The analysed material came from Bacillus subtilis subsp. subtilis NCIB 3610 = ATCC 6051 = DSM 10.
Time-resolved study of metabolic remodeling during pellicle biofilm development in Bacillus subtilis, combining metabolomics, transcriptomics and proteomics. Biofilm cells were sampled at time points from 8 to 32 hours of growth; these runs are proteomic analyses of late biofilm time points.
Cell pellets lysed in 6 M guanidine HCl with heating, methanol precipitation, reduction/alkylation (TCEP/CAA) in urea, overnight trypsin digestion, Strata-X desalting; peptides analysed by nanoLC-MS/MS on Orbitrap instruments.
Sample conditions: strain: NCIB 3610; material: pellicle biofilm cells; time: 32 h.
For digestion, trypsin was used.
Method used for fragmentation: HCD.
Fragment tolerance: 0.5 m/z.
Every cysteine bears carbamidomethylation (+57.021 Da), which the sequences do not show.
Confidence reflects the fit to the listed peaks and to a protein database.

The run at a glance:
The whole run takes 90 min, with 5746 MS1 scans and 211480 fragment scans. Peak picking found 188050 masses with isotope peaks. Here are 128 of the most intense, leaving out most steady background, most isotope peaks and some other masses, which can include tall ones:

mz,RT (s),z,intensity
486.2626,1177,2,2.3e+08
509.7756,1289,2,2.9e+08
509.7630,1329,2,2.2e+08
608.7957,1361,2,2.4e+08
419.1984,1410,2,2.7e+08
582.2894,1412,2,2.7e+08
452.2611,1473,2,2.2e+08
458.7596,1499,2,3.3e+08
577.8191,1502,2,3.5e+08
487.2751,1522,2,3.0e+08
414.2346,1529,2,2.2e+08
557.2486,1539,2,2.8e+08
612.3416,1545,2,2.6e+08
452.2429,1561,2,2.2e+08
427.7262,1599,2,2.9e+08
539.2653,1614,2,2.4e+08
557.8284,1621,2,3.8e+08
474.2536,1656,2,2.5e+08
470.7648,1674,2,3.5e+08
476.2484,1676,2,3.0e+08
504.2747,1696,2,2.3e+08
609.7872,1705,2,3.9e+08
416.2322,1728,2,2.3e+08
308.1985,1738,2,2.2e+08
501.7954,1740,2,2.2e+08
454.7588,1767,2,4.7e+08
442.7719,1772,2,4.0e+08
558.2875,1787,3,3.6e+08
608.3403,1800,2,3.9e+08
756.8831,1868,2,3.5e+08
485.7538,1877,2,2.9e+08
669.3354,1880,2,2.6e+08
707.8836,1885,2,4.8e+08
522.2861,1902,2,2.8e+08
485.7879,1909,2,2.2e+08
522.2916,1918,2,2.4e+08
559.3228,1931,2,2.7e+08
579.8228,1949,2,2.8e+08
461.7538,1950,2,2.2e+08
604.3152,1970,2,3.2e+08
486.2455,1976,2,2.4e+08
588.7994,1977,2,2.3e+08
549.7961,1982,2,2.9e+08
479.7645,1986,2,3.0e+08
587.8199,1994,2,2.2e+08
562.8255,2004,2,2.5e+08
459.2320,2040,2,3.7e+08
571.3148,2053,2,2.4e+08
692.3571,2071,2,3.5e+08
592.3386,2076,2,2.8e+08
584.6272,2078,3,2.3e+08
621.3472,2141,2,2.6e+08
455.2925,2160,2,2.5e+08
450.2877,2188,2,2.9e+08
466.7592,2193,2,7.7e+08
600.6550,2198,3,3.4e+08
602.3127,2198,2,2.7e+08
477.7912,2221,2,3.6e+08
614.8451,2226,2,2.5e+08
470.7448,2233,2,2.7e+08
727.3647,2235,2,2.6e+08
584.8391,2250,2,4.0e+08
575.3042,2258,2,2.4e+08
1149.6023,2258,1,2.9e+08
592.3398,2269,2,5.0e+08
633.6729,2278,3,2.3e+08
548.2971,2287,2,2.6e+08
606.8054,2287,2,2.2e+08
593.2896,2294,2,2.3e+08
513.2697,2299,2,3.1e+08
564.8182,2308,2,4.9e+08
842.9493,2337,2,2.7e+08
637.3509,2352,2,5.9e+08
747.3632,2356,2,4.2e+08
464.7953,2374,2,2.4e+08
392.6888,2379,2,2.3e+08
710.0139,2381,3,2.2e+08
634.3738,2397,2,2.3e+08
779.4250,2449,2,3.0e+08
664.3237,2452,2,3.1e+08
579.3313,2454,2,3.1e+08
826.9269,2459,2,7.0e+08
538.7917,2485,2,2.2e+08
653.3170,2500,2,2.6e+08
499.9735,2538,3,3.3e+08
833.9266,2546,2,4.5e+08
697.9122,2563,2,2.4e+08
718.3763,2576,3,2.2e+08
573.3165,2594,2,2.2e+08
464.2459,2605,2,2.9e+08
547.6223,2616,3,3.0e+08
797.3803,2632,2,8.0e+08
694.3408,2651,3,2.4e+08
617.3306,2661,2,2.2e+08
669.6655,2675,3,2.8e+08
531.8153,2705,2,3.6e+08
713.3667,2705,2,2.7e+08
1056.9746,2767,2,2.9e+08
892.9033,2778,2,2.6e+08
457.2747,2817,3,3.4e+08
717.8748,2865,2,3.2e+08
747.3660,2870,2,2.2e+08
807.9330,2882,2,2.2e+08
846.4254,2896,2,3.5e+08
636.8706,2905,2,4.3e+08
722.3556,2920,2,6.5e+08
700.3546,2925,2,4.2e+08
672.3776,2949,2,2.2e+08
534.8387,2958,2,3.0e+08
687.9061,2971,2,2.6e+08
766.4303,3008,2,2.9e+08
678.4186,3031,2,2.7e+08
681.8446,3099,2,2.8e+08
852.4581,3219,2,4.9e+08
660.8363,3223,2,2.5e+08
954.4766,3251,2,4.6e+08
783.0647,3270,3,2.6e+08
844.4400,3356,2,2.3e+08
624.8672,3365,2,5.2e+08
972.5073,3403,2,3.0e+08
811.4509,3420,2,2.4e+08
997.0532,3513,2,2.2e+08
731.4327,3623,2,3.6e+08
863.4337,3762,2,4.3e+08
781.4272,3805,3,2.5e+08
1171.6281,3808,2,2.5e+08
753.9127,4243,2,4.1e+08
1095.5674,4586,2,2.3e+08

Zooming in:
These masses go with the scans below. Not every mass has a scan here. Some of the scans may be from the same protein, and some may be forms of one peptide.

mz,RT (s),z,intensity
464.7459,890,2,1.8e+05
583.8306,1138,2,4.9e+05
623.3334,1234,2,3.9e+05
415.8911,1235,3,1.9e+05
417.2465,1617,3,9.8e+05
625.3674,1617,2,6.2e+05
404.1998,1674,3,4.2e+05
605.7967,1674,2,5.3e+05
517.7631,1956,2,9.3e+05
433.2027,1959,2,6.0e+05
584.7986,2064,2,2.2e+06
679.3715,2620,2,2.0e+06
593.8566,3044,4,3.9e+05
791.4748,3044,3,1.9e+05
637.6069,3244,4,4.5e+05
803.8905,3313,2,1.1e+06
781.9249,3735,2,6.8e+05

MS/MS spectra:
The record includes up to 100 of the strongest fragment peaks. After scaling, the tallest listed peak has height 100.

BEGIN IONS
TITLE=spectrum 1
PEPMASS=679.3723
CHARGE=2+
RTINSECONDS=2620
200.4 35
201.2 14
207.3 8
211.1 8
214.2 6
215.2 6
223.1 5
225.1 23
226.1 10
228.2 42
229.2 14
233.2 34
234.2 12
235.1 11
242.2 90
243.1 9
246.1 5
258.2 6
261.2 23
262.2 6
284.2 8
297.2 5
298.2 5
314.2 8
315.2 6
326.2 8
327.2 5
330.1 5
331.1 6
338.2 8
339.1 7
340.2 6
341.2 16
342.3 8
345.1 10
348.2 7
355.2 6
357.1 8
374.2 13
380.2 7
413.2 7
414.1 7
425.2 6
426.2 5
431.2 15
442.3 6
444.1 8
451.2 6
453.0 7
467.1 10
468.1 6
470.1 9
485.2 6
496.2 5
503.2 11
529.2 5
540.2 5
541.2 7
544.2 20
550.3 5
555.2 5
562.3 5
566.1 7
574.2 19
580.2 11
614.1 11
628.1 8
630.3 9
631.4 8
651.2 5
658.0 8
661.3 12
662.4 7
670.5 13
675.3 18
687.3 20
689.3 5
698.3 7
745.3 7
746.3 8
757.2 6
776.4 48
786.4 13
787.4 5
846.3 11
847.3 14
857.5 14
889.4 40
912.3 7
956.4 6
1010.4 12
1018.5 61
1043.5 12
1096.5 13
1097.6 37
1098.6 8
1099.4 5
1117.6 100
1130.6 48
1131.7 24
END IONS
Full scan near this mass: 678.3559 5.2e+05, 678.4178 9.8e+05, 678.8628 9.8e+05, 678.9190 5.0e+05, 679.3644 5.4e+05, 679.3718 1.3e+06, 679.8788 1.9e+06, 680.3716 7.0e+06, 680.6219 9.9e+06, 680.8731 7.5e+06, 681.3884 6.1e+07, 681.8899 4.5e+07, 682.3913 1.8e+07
Assignments: 261.2 y2 +NK; 374.2 y3 +L; 503.2 y4 +E; 574.2 y5 +A; 687.3 y6 +L; 786.4 y7 +V; 857.5 y8 +A; 1043.5 y10 +GE; 1130.6 y11 +S; 228.2 b2 +NI; 1097.6 b11; 357.1 y3-NH3; 211.1 b2-NH3; 297.2 b3-H2O; 355.2 b4-NH3; 555.2 b6-NH3; 200.4 a2; 670.5 prec-H2O++; 787.4 y7 iso1; 1098.6 b11 iso1; 1131.7 y11 iso1
Sequence: NISGEAVLAELNK
Est. probability: 0.99
Protein: DNA translocase SpoIIIE (spoIIIE, P21458)

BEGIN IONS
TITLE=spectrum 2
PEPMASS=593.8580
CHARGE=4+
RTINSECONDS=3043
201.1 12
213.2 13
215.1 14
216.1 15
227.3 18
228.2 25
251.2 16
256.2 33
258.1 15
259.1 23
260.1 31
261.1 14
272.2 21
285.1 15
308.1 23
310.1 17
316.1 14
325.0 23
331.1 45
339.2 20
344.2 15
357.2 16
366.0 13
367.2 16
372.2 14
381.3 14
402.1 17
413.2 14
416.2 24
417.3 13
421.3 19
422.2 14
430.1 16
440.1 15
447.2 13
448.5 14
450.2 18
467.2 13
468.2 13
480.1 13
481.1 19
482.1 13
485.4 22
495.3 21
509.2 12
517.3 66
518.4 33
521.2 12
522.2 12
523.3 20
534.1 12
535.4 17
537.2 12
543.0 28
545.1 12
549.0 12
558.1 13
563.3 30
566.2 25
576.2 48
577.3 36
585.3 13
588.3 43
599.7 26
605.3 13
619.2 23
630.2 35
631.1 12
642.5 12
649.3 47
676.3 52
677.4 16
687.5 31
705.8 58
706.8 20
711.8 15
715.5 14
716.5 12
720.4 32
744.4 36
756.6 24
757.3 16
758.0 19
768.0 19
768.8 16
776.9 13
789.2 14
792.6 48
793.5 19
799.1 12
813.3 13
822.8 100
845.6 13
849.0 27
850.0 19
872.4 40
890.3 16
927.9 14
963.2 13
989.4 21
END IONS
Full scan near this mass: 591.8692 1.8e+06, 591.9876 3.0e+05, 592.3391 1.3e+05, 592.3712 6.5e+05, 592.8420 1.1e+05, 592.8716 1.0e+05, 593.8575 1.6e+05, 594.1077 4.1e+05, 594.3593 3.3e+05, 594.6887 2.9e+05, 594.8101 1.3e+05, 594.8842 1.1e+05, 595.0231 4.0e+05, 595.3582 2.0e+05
Assignments: 260.1 y2 +IK; 416.2 y4 +GV; 517.3 y5 +T; 630.2 y6 +I; 642.5 y12++; 792.6 y15++ +ATQ; 849.0 y16++ +I; 687.5 y19+++ +HLI; 744.4 y21+++ +GI; 450.2 b5; 563.3 b6 +L; 676.3 b7 +I; 715.5 b14++; 822.8 b16++ +VD; 872.4 b17++ +V; 631.1 y6 iso1; 677.4 b7 iso1
Sequence: AAGIHLIIATQRPSVDVITGVIK
Est. probability: 0.99
Protein: DNA translocase SpoIIIE (spoIIIE, P21458)

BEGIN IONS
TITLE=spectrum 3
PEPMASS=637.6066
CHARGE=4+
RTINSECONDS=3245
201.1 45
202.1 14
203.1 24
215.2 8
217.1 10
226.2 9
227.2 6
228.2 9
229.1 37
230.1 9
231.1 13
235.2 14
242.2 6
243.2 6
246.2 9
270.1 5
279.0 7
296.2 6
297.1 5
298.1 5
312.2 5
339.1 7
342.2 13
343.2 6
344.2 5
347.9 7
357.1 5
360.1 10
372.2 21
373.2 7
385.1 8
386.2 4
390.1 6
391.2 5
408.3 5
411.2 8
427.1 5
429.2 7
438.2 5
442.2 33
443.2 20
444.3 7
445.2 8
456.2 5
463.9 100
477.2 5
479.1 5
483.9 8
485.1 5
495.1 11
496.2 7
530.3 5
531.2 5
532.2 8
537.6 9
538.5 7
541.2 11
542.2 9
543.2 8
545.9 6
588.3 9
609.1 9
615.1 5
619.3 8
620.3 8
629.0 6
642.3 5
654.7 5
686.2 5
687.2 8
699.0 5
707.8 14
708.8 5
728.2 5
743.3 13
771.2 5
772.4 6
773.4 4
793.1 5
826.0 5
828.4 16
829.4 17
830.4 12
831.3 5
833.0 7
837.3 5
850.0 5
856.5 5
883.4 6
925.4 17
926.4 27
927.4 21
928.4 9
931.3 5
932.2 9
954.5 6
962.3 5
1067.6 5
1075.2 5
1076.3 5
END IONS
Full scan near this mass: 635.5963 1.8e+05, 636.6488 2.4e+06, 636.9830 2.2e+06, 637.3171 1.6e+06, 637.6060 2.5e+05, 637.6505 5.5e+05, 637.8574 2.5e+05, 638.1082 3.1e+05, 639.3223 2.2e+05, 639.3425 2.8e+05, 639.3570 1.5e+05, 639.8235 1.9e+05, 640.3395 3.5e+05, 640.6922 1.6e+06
Assignments: 372.2 y3 +PKK; 588.3 y5 +TD; 883.4 y8 +PVV; 442.2 y8++; 954.5 y9 +A; 1067.6 y10 +L; 707.8 y13++ +PHL; 850.0 y16++ +NGI; 231.1 b2 +MV; 360.1 b3 +E; 686.2 b6 +LNV; 342.2 b3-H2O; 203.1 a2; 373.2 y3 iso1
Sequence: MVELNVYNGIPHLLAPVVTDPKK
Est. probability: 0.99
Protein: DNA translocase SpoIIIE (spoIIIE, P21458)

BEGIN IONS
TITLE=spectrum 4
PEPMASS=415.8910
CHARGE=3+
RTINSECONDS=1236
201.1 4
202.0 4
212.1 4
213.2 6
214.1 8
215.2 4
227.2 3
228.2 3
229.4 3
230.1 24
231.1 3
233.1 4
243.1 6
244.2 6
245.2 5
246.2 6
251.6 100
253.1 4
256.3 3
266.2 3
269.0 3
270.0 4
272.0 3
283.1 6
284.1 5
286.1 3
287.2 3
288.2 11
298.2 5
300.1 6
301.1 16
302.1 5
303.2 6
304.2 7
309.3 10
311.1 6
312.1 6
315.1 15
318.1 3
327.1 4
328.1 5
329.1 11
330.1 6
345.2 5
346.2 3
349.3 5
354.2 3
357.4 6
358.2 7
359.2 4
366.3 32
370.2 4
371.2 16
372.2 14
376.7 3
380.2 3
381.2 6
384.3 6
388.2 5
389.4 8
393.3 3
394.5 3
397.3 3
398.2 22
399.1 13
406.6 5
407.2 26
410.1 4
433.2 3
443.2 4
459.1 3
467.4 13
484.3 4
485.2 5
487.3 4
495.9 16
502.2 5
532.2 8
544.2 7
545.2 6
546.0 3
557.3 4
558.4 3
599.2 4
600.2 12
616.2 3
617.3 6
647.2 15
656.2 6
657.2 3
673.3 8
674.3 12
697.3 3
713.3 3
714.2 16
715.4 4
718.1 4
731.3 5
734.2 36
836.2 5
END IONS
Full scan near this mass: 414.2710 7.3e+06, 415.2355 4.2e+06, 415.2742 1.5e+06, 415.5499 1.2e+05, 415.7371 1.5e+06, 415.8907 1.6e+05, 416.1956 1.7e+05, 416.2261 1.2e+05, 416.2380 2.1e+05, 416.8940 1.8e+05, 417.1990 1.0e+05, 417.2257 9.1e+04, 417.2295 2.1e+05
Assignments: 673.3 y6; 467.4 y8++ +PY; 495.9 y9++ +G; 371.2 b8-H2O++
Sequence: GVVGPYEGSKPR
Est. probability: 0.90
Protein: DNA translocase SpoIIIE (spoIIIE, P21458)

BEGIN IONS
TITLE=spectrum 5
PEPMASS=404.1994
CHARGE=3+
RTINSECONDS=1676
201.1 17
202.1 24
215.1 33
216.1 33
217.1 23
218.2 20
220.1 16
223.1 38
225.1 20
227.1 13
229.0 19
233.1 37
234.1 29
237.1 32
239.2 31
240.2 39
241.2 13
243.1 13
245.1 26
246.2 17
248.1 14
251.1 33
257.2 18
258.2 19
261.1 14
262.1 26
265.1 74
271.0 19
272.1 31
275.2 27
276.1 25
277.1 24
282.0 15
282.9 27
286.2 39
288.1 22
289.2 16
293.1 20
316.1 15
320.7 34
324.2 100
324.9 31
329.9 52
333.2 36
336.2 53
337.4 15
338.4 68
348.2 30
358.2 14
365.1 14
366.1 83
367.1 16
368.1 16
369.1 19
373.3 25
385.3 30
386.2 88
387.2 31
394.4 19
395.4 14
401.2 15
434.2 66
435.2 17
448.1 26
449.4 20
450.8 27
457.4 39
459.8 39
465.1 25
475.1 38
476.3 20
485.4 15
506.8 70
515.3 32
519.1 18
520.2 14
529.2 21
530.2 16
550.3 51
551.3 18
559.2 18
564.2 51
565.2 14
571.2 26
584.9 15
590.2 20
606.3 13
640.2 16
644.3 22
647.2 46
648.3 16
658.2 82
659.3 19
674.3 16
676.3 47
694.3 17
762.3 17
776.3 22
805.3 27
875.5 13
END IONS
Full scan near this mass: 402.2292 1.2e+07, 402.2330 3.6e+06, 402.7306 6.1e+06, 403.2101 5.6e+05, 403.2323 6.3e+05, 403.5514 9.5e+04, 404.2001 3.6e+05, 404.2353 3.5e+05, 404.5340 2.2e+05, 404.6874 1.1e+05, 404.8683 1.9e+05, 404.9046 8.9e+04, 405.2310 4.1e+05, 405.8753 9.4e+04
Assignments: 333.2 y3 +GTR; 434.2 y4 +T; 571.2 y5 +H; 286.2 y5++; 658.2 y6 +S; 329.9 y6++; 805.3 y7 +F; 459.8 y8++ +L; 293.1 b2 +YE; 640.2 b5 +LFS; 320.7 b5++; 265.1 a2; 435.2 y4 iso1; 659.3 y6 iso1
Sequence: YELFSHTGTR
Est. probability: 0.99
Protein: DNA translocase SpoIIIE (spoIIIE, P21458)

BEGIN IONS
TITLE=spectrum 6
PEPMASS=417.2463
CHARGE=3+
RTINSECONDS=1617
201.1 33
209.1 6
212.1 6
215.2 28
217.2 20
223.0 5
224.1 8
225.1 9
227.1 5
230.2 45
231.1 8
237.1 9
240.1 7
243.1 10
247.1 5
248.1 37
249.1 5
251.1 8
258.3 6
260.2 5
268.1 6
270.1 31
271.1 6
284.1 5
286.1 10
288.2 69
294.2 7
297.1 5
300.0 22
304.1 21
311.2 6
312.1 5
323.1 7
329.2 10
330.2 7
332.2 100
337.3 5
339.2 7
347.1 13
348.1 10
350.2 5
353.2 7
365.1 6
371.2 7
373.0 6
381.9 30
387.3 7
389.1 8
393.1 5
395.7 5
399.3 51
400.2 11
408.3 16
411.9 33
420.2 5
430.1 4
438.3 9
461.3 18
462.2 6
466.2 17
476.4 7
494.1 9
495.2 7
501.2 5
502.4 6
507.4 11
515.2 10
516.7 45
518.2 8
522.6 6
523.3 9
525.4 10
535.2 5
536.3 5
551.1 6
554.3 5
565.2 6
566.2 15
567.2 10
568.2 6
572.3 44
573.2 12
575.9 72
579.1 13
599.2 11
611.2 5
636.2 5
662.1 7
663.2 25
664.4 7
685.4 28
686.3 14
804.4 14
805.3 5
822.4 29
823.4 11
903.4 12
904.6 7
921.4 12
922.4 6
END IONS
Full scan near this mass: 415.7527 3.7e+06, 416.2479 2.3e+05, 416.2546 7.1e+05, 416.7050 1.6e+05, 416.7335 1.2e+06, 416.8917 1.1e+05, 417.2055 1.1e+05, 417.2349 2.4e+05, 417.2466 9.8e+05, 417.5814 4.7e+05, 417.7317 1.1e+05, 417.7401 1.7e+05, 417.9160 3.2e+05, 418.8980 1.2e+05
Assignments: 248.1 y2 +TK; 347.1 y3 +V; 515.2 y5 +PA; 572.3 y6 +G; 685.4 y7 +L; 822.4 y8 +H; 411.9 y8++; 921.4 y9 +V; 461.3 y9++; 525.4 y10++ +Q; 575.9 y11++ +T; 201.1 b2 +VT; 329.2 b3 +Q; 903.4 b9; 230.2 y2-H2O; 573.2 y6 iso1; 686.3 y7 iso1; 823.4 y8 iso1; 904.6 b9 iso1; 922.4 y9 iso1
Sequence: VTQVHLGPAVTK
Est. probability: 0.99
Protein: DNA translocase SpoIIIE (spoIIIE, P21458)

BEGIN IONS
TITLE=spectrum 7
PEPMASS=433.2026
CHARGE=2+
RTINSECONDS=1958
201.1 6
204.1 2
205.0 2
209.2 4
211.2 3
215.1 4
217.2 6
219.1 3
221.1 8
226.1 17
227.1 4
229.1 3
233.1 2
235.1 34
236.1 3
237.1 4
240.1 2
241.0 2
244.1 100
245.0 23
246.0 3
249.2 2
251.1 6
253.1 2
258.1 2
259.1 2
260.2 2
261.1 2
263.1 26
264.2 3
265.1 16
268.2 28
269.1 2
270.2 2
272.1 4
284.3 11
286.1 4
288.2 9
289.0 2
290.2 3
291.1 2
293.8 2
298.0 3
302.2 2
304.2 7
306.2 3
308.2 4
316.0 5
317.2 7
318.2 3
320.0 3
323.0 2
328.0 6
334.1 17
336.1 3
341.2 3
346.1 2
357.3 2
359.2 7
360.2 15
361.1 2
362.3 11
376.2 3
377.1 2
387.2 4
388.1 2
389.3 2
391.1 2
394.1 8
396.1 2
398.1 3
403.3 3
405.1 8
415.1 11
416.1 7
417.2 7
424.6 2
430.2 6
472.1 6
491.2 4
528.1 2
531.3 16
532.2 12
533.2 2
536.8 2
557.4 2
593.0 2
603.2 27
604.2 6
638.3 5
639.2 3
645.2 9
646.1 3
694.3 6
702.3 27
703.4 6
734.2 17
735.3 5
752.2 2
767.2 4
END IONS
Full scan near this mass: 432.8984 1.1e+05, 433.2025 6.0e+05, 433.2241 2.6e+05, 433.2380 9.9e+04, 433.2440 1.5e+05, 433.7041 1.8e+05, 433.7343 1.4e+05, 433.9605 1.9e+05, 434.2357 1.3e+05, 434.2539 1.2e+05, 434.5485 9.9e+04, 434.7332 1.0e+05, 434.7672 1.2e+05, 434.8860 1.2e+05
Assignments: 244.1 y2 +PK; 359.2 y3 +D; 603.2 y5 +MI; 734.2 y6 +M; 263.1 b2 +MM; 394.1 b3 +M; 226.1 y2-H2O; 376.2 b3-H2O; 235.1 a2; 735.3 y6 iso1
Sequence: MMMIDPK
Est. probability: 0.98
Protein: DNA translocase SpoIIIE (spoIIIE, P21458)

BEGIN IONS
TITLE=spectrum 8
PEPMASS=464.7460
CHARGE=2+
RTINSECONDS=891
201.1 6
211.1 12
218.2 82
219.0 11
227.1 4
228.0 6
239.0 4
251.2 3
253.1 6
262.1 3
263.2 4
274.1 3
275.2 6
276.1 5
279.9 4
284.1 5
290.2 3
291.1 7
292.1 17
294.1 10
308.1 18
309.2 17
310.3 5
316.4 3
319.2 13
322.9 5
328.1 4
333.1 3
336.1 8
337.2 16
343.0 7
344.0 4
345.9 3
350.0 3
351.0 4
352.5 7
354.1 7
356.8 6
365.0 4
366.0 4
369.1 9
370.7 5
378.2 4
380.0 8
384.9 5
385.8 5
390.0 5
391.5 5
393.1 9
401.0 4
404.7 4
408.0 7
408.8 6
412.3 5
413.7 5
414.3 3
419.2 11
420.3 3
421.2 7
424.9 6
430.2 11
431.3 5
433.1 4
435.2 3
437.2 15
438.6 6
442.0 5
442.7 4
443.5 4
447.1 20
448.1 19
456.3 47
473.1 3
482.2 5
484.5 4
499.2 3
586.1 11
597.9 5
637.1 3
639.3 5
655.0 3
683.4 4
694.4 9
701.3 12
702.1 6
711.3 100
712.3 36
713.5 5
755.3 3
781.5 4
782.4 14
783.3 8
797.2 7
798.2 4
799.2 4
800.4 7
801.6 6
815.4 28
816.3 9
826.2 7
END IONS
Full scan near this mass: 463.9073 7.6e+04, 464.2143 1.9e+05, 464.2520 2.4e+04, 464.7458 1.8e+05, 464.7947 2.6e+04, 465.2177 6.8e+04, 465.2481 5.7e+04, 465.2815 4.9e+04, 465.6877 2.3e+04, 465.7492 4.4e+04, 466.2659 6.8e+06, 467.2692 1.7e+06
Assignments: 218.2 y2 +AK; 333.1 y3 +D; 430.2 y4 +P; 701.3 y6 +DR; 815.4 y7 +N; 228.0 b2 +LN; 499.2 b4 +DR; 711.3 b6 +PD; 782.4 b7 +A; 201.1 y2-NH3; 211.1 b2-NH3; 482.2 b4-NH3; 702.1 y6 iso1; 712.3 b6 iso1; 783.3 b7 iso1; 816.3 y7 iso1
Sequence: LNDRPDAK
Est. probability: 0.99
Protein: DNA translocase SpoIIIE (spoIIIE, P21458)

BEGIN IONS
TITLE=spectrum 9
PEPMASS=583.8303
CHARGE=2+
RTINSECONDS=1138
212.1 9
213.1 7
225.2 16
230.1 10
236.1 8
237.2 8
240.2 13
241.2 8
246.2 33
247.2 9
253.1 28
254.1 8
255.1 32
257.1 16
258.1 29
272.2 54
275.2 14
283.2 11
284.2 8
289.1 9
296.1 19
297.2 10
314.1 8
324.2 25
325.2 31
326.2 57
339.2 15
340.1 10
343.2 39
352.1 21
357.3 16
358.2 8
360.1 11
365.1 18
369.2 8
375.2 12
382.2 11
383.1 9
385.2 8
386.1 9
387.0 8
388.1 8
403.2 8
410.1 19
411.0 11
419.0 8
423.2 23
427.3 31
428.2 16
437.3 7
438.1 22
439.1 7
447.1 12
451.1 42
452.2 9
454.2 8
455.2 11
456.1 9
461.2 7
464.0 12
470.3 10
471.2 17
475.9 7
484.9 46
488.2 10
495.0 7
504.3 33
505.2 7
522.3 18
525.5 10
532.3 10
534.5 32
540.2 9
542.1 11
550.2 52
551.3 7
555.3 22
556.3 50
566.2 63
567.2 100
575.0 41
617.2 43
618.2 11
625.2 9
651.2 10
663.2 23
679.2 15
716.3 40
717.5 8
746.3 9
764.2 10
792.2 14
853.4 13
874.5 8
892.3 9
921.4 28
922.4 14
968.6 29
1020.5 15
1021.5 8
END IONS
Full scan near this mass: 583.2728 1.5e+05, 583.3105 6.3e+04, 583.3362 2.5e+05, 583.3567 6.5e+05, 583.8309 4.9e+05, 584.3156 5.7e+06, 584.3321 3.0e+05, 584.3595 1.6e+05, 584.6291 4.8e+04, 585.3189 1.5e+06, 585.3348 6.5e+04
Assignments: 275.2 y2 +QK; 403.2 y3 +Q; 504.3 y4 +T; 617.2 y5 +I; 716.3 y6 +V; 853.4 y7 +H; 427.3 y7++; 968.6 y8 +D; 484.9 y8++; 534.5 y9++ +V; 314.1 b3 +VVD; 451.1 b4 +H; 550.2 b5 +V; 663.2 b6 +I; 892.3 b8 +TQ; 1020.5 b9 +Q; 257.1 y2-H2O; 385.2 y3-H2O; 386.1 y3-NH3; 296.1 b3-H2O; 532.3 b5-H2O; 746.3 b7-H2O; 874.5 b8-H2O; 423.2 a4; 575.0 prec-H2O++; 452.2 b4 iso1; 505.2 y4 iso1; 551.3 b5 iso1; 618.2 y5 iso1; 717.5 y6 iso1; 1021.5 b9 iso1
Sequence: VVDHVITQQK
Est. probability: 0.99
Protein: DNA translocase SpoIIIE (spoIIIE, P21458)

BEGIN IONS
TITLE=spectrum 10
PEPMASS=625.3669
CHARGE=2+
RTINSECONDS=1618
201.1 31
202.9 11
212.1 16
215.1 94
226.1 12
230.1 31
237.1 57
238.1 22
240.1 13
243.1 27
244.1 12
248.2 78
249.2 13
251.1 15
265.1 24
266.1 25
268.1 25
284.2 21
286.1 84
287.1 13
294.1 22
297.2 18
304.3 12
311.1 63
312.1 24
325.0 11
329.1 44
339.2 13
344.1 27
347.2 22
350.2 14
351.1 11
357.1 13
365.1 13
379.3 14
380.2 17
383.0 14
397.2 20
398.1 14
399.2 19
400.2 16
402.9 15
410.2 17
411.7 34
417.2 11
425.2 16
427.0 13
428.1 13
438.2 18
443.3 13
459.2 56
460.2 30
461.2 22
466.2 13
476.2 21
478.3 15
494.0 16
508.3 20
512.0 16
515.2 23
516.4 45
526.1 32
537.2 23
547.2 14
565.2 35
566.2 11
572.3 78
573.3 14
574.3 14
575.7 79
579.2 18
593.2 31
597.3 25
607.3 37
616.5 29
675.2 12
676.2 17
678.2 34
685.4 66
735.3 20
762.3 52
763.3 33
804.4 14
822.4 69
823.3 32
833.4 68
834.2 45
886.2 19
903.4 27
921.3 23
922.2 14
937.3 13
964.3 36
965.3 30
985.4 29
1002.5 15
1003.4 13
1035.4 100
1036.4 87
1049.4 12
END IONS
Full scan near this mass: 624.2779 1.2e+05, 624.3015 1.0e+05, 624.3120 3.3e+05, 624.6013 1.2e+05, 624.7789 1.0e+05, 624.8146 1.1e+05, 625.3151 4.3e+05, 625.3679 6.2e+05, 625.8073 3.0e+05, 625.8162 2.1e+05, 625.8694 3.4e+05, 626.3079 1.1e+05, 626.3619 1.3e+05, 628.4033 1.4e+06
The same neutral mass as scan 6, at another charge and at about the same time. Shared peaks include that scan's y2, y3, y5, y6, y7, y8, y8++ and y11++.
Assignments: 248.2 y2 +TK; 347.2 y3 +V; 515.2 y5 +PA; 572.3 y6 +G; 685.4 y7 +L; 822.4 y8 +H; 411.7 y8++; 575.7 y11++ +TQV; 201.1 b2 +VT; 329.1 b3 +Q; 428.1 b4 +V; 565.2 b5 +H; 678.2 b6 +L; 735.3 b7 +G; 903.4 b9 +PA; 1002.5 b10 +V; 311.1 b3-H2O; 410.2 b4-H2O; 547.2 b5-H2O; 985.4 b10-NH3; 537.2 a5; 804.4 y8-H2O or a8; 616.5 prec-H2O++; 566.2 b5 iso1; 573.3 y6 iso1; 823.3 y8 iso1
Sequence: VTQVHLGPAVTK
Est. probability: 0.99
Protein: DNA translocase SpoIIIE (spoIIIE, P21458)

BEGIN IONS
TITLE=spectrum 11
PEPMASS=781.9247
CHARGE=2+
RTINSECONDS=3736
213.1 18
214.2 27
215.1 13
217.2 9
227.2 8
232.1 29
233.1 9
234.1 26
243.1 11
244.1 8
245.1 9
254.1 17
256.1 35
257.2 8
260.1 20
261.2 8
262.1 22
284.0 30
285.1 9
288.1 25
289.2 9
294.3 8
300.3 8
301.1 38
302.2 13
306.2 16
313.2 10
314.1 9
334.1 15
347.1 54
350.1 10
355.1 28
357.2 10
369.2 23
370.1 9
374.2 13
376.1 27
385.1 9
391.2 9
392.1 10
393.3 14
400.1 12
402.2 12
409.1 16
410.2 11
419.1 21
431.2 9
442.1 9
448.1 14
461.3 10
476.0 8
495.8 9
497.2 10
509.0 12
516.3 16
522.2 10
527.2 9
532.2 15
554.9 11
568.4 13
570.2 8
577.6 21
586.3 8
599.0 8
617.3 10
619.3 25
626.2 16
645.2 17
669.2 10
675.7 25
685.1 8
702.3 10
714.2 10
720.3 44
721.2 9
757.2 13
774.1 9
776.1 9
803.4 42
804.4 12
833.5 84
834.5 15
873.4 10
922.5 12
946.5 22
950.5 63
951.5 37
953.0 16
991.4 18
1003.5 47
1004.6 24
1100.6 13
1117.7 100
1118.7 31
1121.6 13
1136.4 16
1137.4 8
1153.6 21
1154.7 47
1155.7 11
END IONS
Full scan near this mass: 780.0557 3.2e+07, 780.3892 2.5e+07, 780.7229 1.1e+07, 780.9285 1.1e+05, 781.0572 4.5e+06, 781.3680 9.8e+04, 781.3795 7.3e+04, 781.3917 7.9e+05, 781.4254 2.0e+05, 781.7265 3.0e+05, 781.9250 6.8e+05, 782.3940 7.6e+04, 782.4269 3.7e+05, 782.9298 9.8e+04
Assignments: 306.2 y2 +MR; 419.1 y3 +L; 619.3 y5 +SI; 720.3 y6 +T; 833.5 y7 +I; 946.5 y8 +I; 1003.5 y9 +G; 1117.7 y10 +N; 347.1 b3 +SVC; 617.3 b6 +VNG; 288.1 y2-H2O; 532.2 y4 or a5; 721.2 y6 iso1; 834.5 y7 iso1; 1004.6 y9 iso1; 1118.7 y10 iso1
Sequence: SVCVNGIITSILMR
Est. probability: 0.99
Protein: DNA translocase SpoIIIE (spoIIIE, P21458)

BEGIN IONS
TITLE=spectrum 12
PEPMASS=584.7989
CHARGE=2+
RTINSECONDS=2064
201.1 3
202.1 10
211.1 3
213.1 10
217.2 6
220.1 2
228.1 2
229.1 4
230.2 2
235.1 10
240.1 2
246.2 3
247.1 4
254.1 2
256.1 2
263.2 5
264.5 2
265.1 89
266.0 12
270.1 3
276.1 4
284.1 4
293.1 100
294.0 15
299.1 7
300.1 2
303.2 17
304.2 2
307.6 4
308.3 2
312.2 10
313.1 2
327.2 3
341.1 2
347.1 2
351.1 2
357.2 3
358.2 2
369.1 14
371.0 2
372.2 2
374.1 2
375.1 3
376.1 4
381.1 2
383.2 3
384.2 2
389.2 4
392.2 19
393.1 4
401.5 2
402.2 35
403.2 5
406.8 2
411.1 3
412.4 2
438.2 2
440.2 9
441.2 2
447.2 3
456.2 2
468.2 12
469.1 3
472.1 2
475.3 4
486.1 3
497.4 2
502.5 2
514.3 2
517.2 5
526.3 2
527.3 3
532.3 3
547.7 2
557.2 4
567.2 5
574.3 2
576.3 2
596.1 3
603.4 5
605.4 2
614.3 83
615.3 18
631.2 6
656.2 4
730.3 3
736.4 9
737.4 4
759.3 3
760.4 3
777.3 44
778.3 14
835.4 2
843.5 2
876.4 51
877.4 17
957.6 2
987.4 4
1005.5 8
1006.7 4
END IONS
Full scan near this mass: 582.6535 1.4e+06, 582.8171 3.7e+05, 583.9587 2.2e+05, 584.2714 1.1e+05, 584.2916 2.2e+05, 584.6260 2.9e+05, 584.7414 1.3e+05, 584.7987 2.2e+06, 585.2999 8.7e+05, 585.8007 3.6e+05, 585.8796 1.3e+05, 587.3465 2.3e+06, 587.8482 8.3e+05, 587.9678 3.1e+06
Assignments: 246.2 y2 +VK; 303.2 y3 +G; 402.2 y4 +V; 517.2 y5 +D; 614.3 y6 +P; 777.3 y7 +Y; 876.4 y8 +V; 1005.5 y9 +E; 293.1 b2 +YE; 392.2 b3 +V; 229.1 y2-NH3; 760.4 y7-NH3; 374.1 b3-H2O; 265.1 a2; 527.3 a4; 393.1 b3 iso1; 403.2 y4 iso1; 615.3 y6 iso1; 778.3 y7 iso1; 877.4 y8 iso1
Sequence: YEVYPDVGVK
Est. probability: 0.99
Protein: DNA translocase SpoIIIE (spoIIIE, P21458)

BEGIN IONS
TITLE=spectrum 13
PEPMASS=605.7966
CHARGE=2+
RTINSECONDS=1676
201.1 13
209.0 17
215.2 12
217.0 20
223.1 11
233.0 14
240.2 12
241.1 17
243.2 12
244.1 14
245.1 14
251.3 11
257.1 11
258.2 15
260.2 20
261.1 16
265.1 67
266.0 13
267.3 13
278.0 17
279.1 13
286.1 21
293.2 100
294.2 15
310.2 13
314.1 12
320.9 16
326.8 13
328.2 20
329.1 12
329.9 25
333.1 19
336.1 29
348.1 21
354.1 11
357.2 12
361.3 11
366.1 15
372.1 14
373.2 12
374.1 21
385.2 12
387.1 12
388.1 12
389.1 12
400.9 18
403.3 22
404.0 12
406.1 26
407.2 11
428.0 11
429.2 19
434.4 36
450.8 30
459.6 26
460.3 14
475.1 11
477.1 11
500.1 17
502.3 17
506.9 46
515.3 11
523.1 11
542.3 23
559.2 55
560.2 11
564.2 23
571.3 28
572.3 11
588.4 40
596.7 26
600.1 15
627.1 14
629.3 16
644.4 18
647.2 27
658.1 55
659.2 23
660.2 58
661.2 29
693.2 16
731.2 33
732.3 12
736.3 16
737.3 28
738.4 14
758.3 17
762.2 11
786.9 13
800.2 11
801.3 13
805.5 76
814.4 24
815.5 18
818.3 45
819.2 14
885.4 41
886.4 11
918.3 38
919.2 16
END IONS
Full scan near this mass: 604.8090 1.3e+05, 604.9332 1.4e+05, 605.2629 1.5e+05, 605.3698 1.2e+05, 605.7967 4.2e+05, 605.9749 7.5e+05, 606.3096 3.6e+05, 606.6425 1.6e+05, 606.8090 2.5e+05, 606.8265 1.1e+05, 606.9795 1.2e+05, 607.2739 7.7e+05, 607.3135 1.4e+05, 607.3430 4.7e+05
The same neutral mass as scan 5, at another charge and at about the same time. Recurring here: that scan's b2, y3, y4, y5, y6 and y7.
Assignments: 333.1 y3 +GTR; 434.4 y4 +T; 571.3 y5 +H; 658.1 y6 +S; 805.5 y7 +F; 918.3 y8 +L; 293.2 b2 +YE; 406.1 b3 +L; 265.1 a2; 596.7 prec-H2O++; 572.3 y5 iso1; 659.2 y6 iso1; 919.2 y8 iso1
Sequence: YELFSHTGTR
Est. probability: 0.99
Protein: DNA translocase SpoIIIE (spoIIIE, P21458)

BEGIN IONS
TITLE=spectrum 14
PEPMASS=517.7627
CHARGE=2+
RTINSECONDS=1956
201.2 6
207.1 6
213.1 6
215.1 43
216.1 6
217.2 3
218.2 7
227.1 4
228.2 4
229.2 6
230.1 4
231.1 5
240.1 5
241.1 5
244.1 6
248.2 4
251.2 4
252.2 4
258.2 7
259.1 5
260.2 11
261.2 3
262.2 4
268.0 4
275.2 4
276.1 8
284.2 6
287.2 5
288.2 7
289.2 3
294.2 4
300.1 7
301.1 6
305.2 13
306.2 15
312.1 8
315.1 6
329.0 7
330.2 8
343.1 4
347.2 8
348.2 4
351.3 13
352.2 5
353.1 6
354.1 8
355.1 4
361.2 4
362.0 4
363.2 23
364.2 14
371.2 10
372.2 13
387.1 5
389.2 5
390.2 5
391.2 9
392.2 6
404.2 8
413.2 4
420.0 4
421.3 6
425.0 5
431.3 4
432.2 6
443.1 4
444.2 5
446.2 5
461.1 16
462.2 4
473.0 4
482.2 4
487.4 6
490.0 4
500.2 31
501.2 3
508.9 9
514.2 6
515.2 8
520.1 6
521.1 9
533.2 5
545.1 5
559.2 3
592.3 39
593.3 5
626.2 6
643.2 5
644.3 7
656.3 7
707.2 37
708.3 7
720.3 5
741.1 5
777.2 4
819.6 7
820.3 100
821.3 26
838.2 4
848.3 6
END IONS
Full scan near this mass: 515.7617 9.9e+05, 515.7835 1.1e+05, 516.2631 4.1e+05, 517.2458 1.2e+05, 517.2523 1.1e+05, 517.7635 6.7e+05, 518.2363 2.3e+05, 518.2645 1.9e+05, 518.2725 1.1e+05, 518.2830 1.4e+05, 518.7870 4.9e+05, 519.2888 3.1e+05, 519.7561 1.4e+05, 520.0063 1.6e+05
Assignments: 276.1 y2 +EK; 347.2 y3 +A; 404.2 y4 +G; 461.1 y5 +G; 592.3 y6 +M; 707.2 y7 +D; 820.3 y8 +L; 215.1 b2 +TI; 258.2 y2-H2O; 330.2 y3-NH3; 387.1 y4-NH3; 444.2 y5-NH3; 508.9 prec-H2O++; 462.2 y5 iso1; 593.3 y6 iso1; 708.3 y7 iso1; 821.3 y8 iso1
Sequence: TILDMGGAEK
Est. probability: 0.99
Protein: DNA translocase SpoIIIE (spoIIIE, P21458)

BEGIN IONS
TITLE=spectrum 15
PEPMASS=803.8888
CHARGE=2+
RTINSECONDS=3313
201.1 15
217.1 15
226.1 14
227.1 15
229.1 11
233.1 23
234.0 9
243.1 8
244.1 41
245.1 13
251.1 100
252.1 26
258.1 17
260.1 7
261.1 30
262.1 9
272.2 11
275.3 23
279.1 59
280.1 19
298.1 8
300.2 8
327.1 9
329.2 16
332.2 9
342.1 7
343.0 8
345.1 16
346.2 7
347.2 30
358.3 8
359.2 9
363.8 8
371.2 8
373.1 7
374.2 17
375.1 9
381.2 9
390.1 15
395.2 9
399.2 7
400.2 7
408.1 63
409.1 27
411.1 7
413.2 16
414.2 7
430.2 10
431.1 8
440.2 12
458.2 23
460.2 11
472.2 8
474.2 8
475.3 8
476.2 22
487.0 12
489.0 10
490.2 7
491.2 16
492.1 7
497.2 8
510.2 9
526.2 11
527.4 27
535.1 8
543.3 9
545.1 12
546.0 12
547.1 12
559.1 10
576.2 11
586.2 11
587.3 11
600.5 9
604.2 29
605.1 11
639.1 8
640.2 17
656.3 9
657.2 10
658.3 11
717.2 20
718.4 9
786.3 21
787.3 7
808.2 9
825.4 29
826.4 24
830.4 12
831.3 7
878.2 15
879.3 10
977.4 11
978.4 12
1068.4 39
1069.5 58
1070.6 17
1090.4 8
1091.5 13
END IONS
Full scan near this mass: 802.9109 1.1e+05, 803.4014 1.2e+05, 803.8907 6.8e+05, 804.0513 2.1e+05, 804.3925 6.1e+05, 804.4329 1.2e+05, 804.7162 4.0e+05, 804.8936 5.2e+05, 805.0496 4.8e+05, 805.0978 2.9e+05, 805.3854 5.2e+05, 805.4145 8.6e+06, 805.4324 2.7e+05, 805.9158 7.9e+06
Assignments: 244.1 y2 +PK; 359.2 y3 +D; 430.2 y4 +A; 543.3 y5 +L; 656.3 y6 +L; 1068.4 y10; 535.1 y10++; 600.5 y11++ +M; 279.1 b2 +DY; 408.1 b3 +E; 226.1 y2-H2O; 342.1 y3-NH3; 413.2 y4-NH3; 261.1 b2-H2O; 390.1 b3-H2O; 251.1 a2
Sequence: DYEMPSLDLLADPK
Est. probability: 0.99
Protein: DNA translocase SpoIIIE (spoIIIE, P21458)

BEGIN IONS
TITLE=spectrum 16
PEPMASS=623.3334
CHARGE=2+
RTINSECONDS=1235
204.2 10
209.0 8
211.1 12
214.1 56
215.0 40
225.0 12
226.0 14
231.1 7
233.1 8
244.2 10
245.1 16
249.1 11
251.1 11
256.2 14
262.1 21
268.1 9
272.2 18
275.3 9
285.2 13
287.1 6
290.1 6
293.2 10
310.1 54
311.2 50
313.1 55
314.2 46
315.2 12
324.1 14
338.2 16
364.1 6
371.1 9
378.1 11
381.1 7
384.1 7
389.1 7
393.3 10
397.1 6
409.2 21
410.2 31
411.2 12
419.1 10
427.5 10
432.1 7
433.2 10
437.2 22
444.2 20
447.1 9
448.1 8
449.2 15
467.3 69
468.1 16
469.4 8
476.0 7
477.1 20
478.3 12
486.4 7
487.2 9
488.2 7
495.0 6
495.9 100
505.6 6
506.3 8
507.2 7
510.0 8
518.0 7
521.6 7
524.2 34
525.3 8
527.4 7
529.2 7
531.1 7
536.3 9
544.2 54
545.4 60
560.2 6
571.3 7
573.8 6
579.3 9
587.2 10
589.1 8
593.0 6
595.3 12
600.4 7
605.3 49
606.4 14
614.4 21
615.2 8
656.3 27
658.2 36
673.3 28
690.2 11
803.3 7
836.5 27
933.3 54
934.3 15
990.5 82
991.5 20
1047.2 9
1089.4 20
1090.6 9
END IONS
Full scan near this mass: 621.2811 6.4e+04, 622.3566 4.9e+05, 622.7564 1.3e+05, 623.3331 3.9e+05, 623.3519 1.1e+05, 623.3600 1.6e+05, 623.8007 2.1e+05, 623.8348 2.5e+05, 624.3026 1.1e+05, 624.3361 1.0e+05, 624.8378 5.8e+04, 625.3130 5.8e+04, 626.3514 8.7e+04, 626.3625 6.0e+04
Same neutral mass as scan 4, at another charge and at about the same time. Shared peaks include scan 4's y6, y8++ and y9++.
Assignments: 272.2 y2 +PR; 487.2 y4 +SK; 544.2 y5 +G; 673.3 y6 +E; 836.5 y7 +Y; 933.3 y8 +P; 467.3 y8++; 990.5 y9 +G; 495.9 y9++; 1089.4 y10 +V; 545.4 y10++; 256.2 b3 +GVV; 313.1 b4 +G; 410.2 b5 +P; 285.2 a4; 614.4 prec-H2O++; 411.2 b5 iso1; 934.3 y8 iso1; 991.5 y9 iso1
Sequence: GVVGPYEGSKPR
Est. probability: 0.99
Protein: DNA translocase SpoIIIE (spoIIIE, P21458)

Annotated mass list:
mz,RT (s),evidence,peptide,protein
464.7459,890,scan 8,LNDRPDAK,spoIIIE
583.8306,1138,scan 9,VVDHVITQQK,spoIIIE
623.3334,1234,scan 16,GVVGPYEGSKPR,spoIIIE
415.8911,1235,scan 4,GVVGPYEGSKPR,spoIIIE
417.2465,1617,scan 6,VTQVHLGPAVTK,spoIIIE
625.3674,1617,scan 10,VTQVHLGPAVTK,spoIIIE
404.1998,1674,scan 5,YELFSHTGTR,spoIIIE
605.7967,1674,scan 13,YELFSHTGTR,spoIIIE
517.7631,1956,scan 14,TILDMGGAEK,spoIIIE
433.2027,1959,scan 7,MMMIDPK,spoIIIE
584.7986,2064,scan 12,YEVYPDVGVK,spoIIIE
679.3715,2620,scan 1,NISGEAVLAELNK,spoIIIE
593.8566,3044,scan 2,AAGIHLIIATQRPSVDVITGVIK,spoIIIE
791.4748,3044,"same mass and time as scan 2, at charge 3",AAGIHLIIATQRPSVDVITGVIK,spoIIIE
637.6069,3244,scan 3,MVELNVYNGIPHLLAPVVTDPKK,spoIIIE
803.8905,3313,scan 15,DYEMPSLDLLADPK,spoIIIE
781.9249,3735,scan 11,SVCVNGIITSILMR,spoIIIE

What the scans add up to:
- Scans 1, 2, 3, 4, 5, 6, 7, 8, 9, 10, 11, 12, 13, 14, 15 and 16: 13 peptides of DNA translocase SpoIIIE (spoIIIE, P21458). These scans cover residues 313-326, 357-378, 432-439, 447-459, 474-487, 495-524, 540-549, 606-628, 647-656, 689-698 and 762-773 of its 787 residues.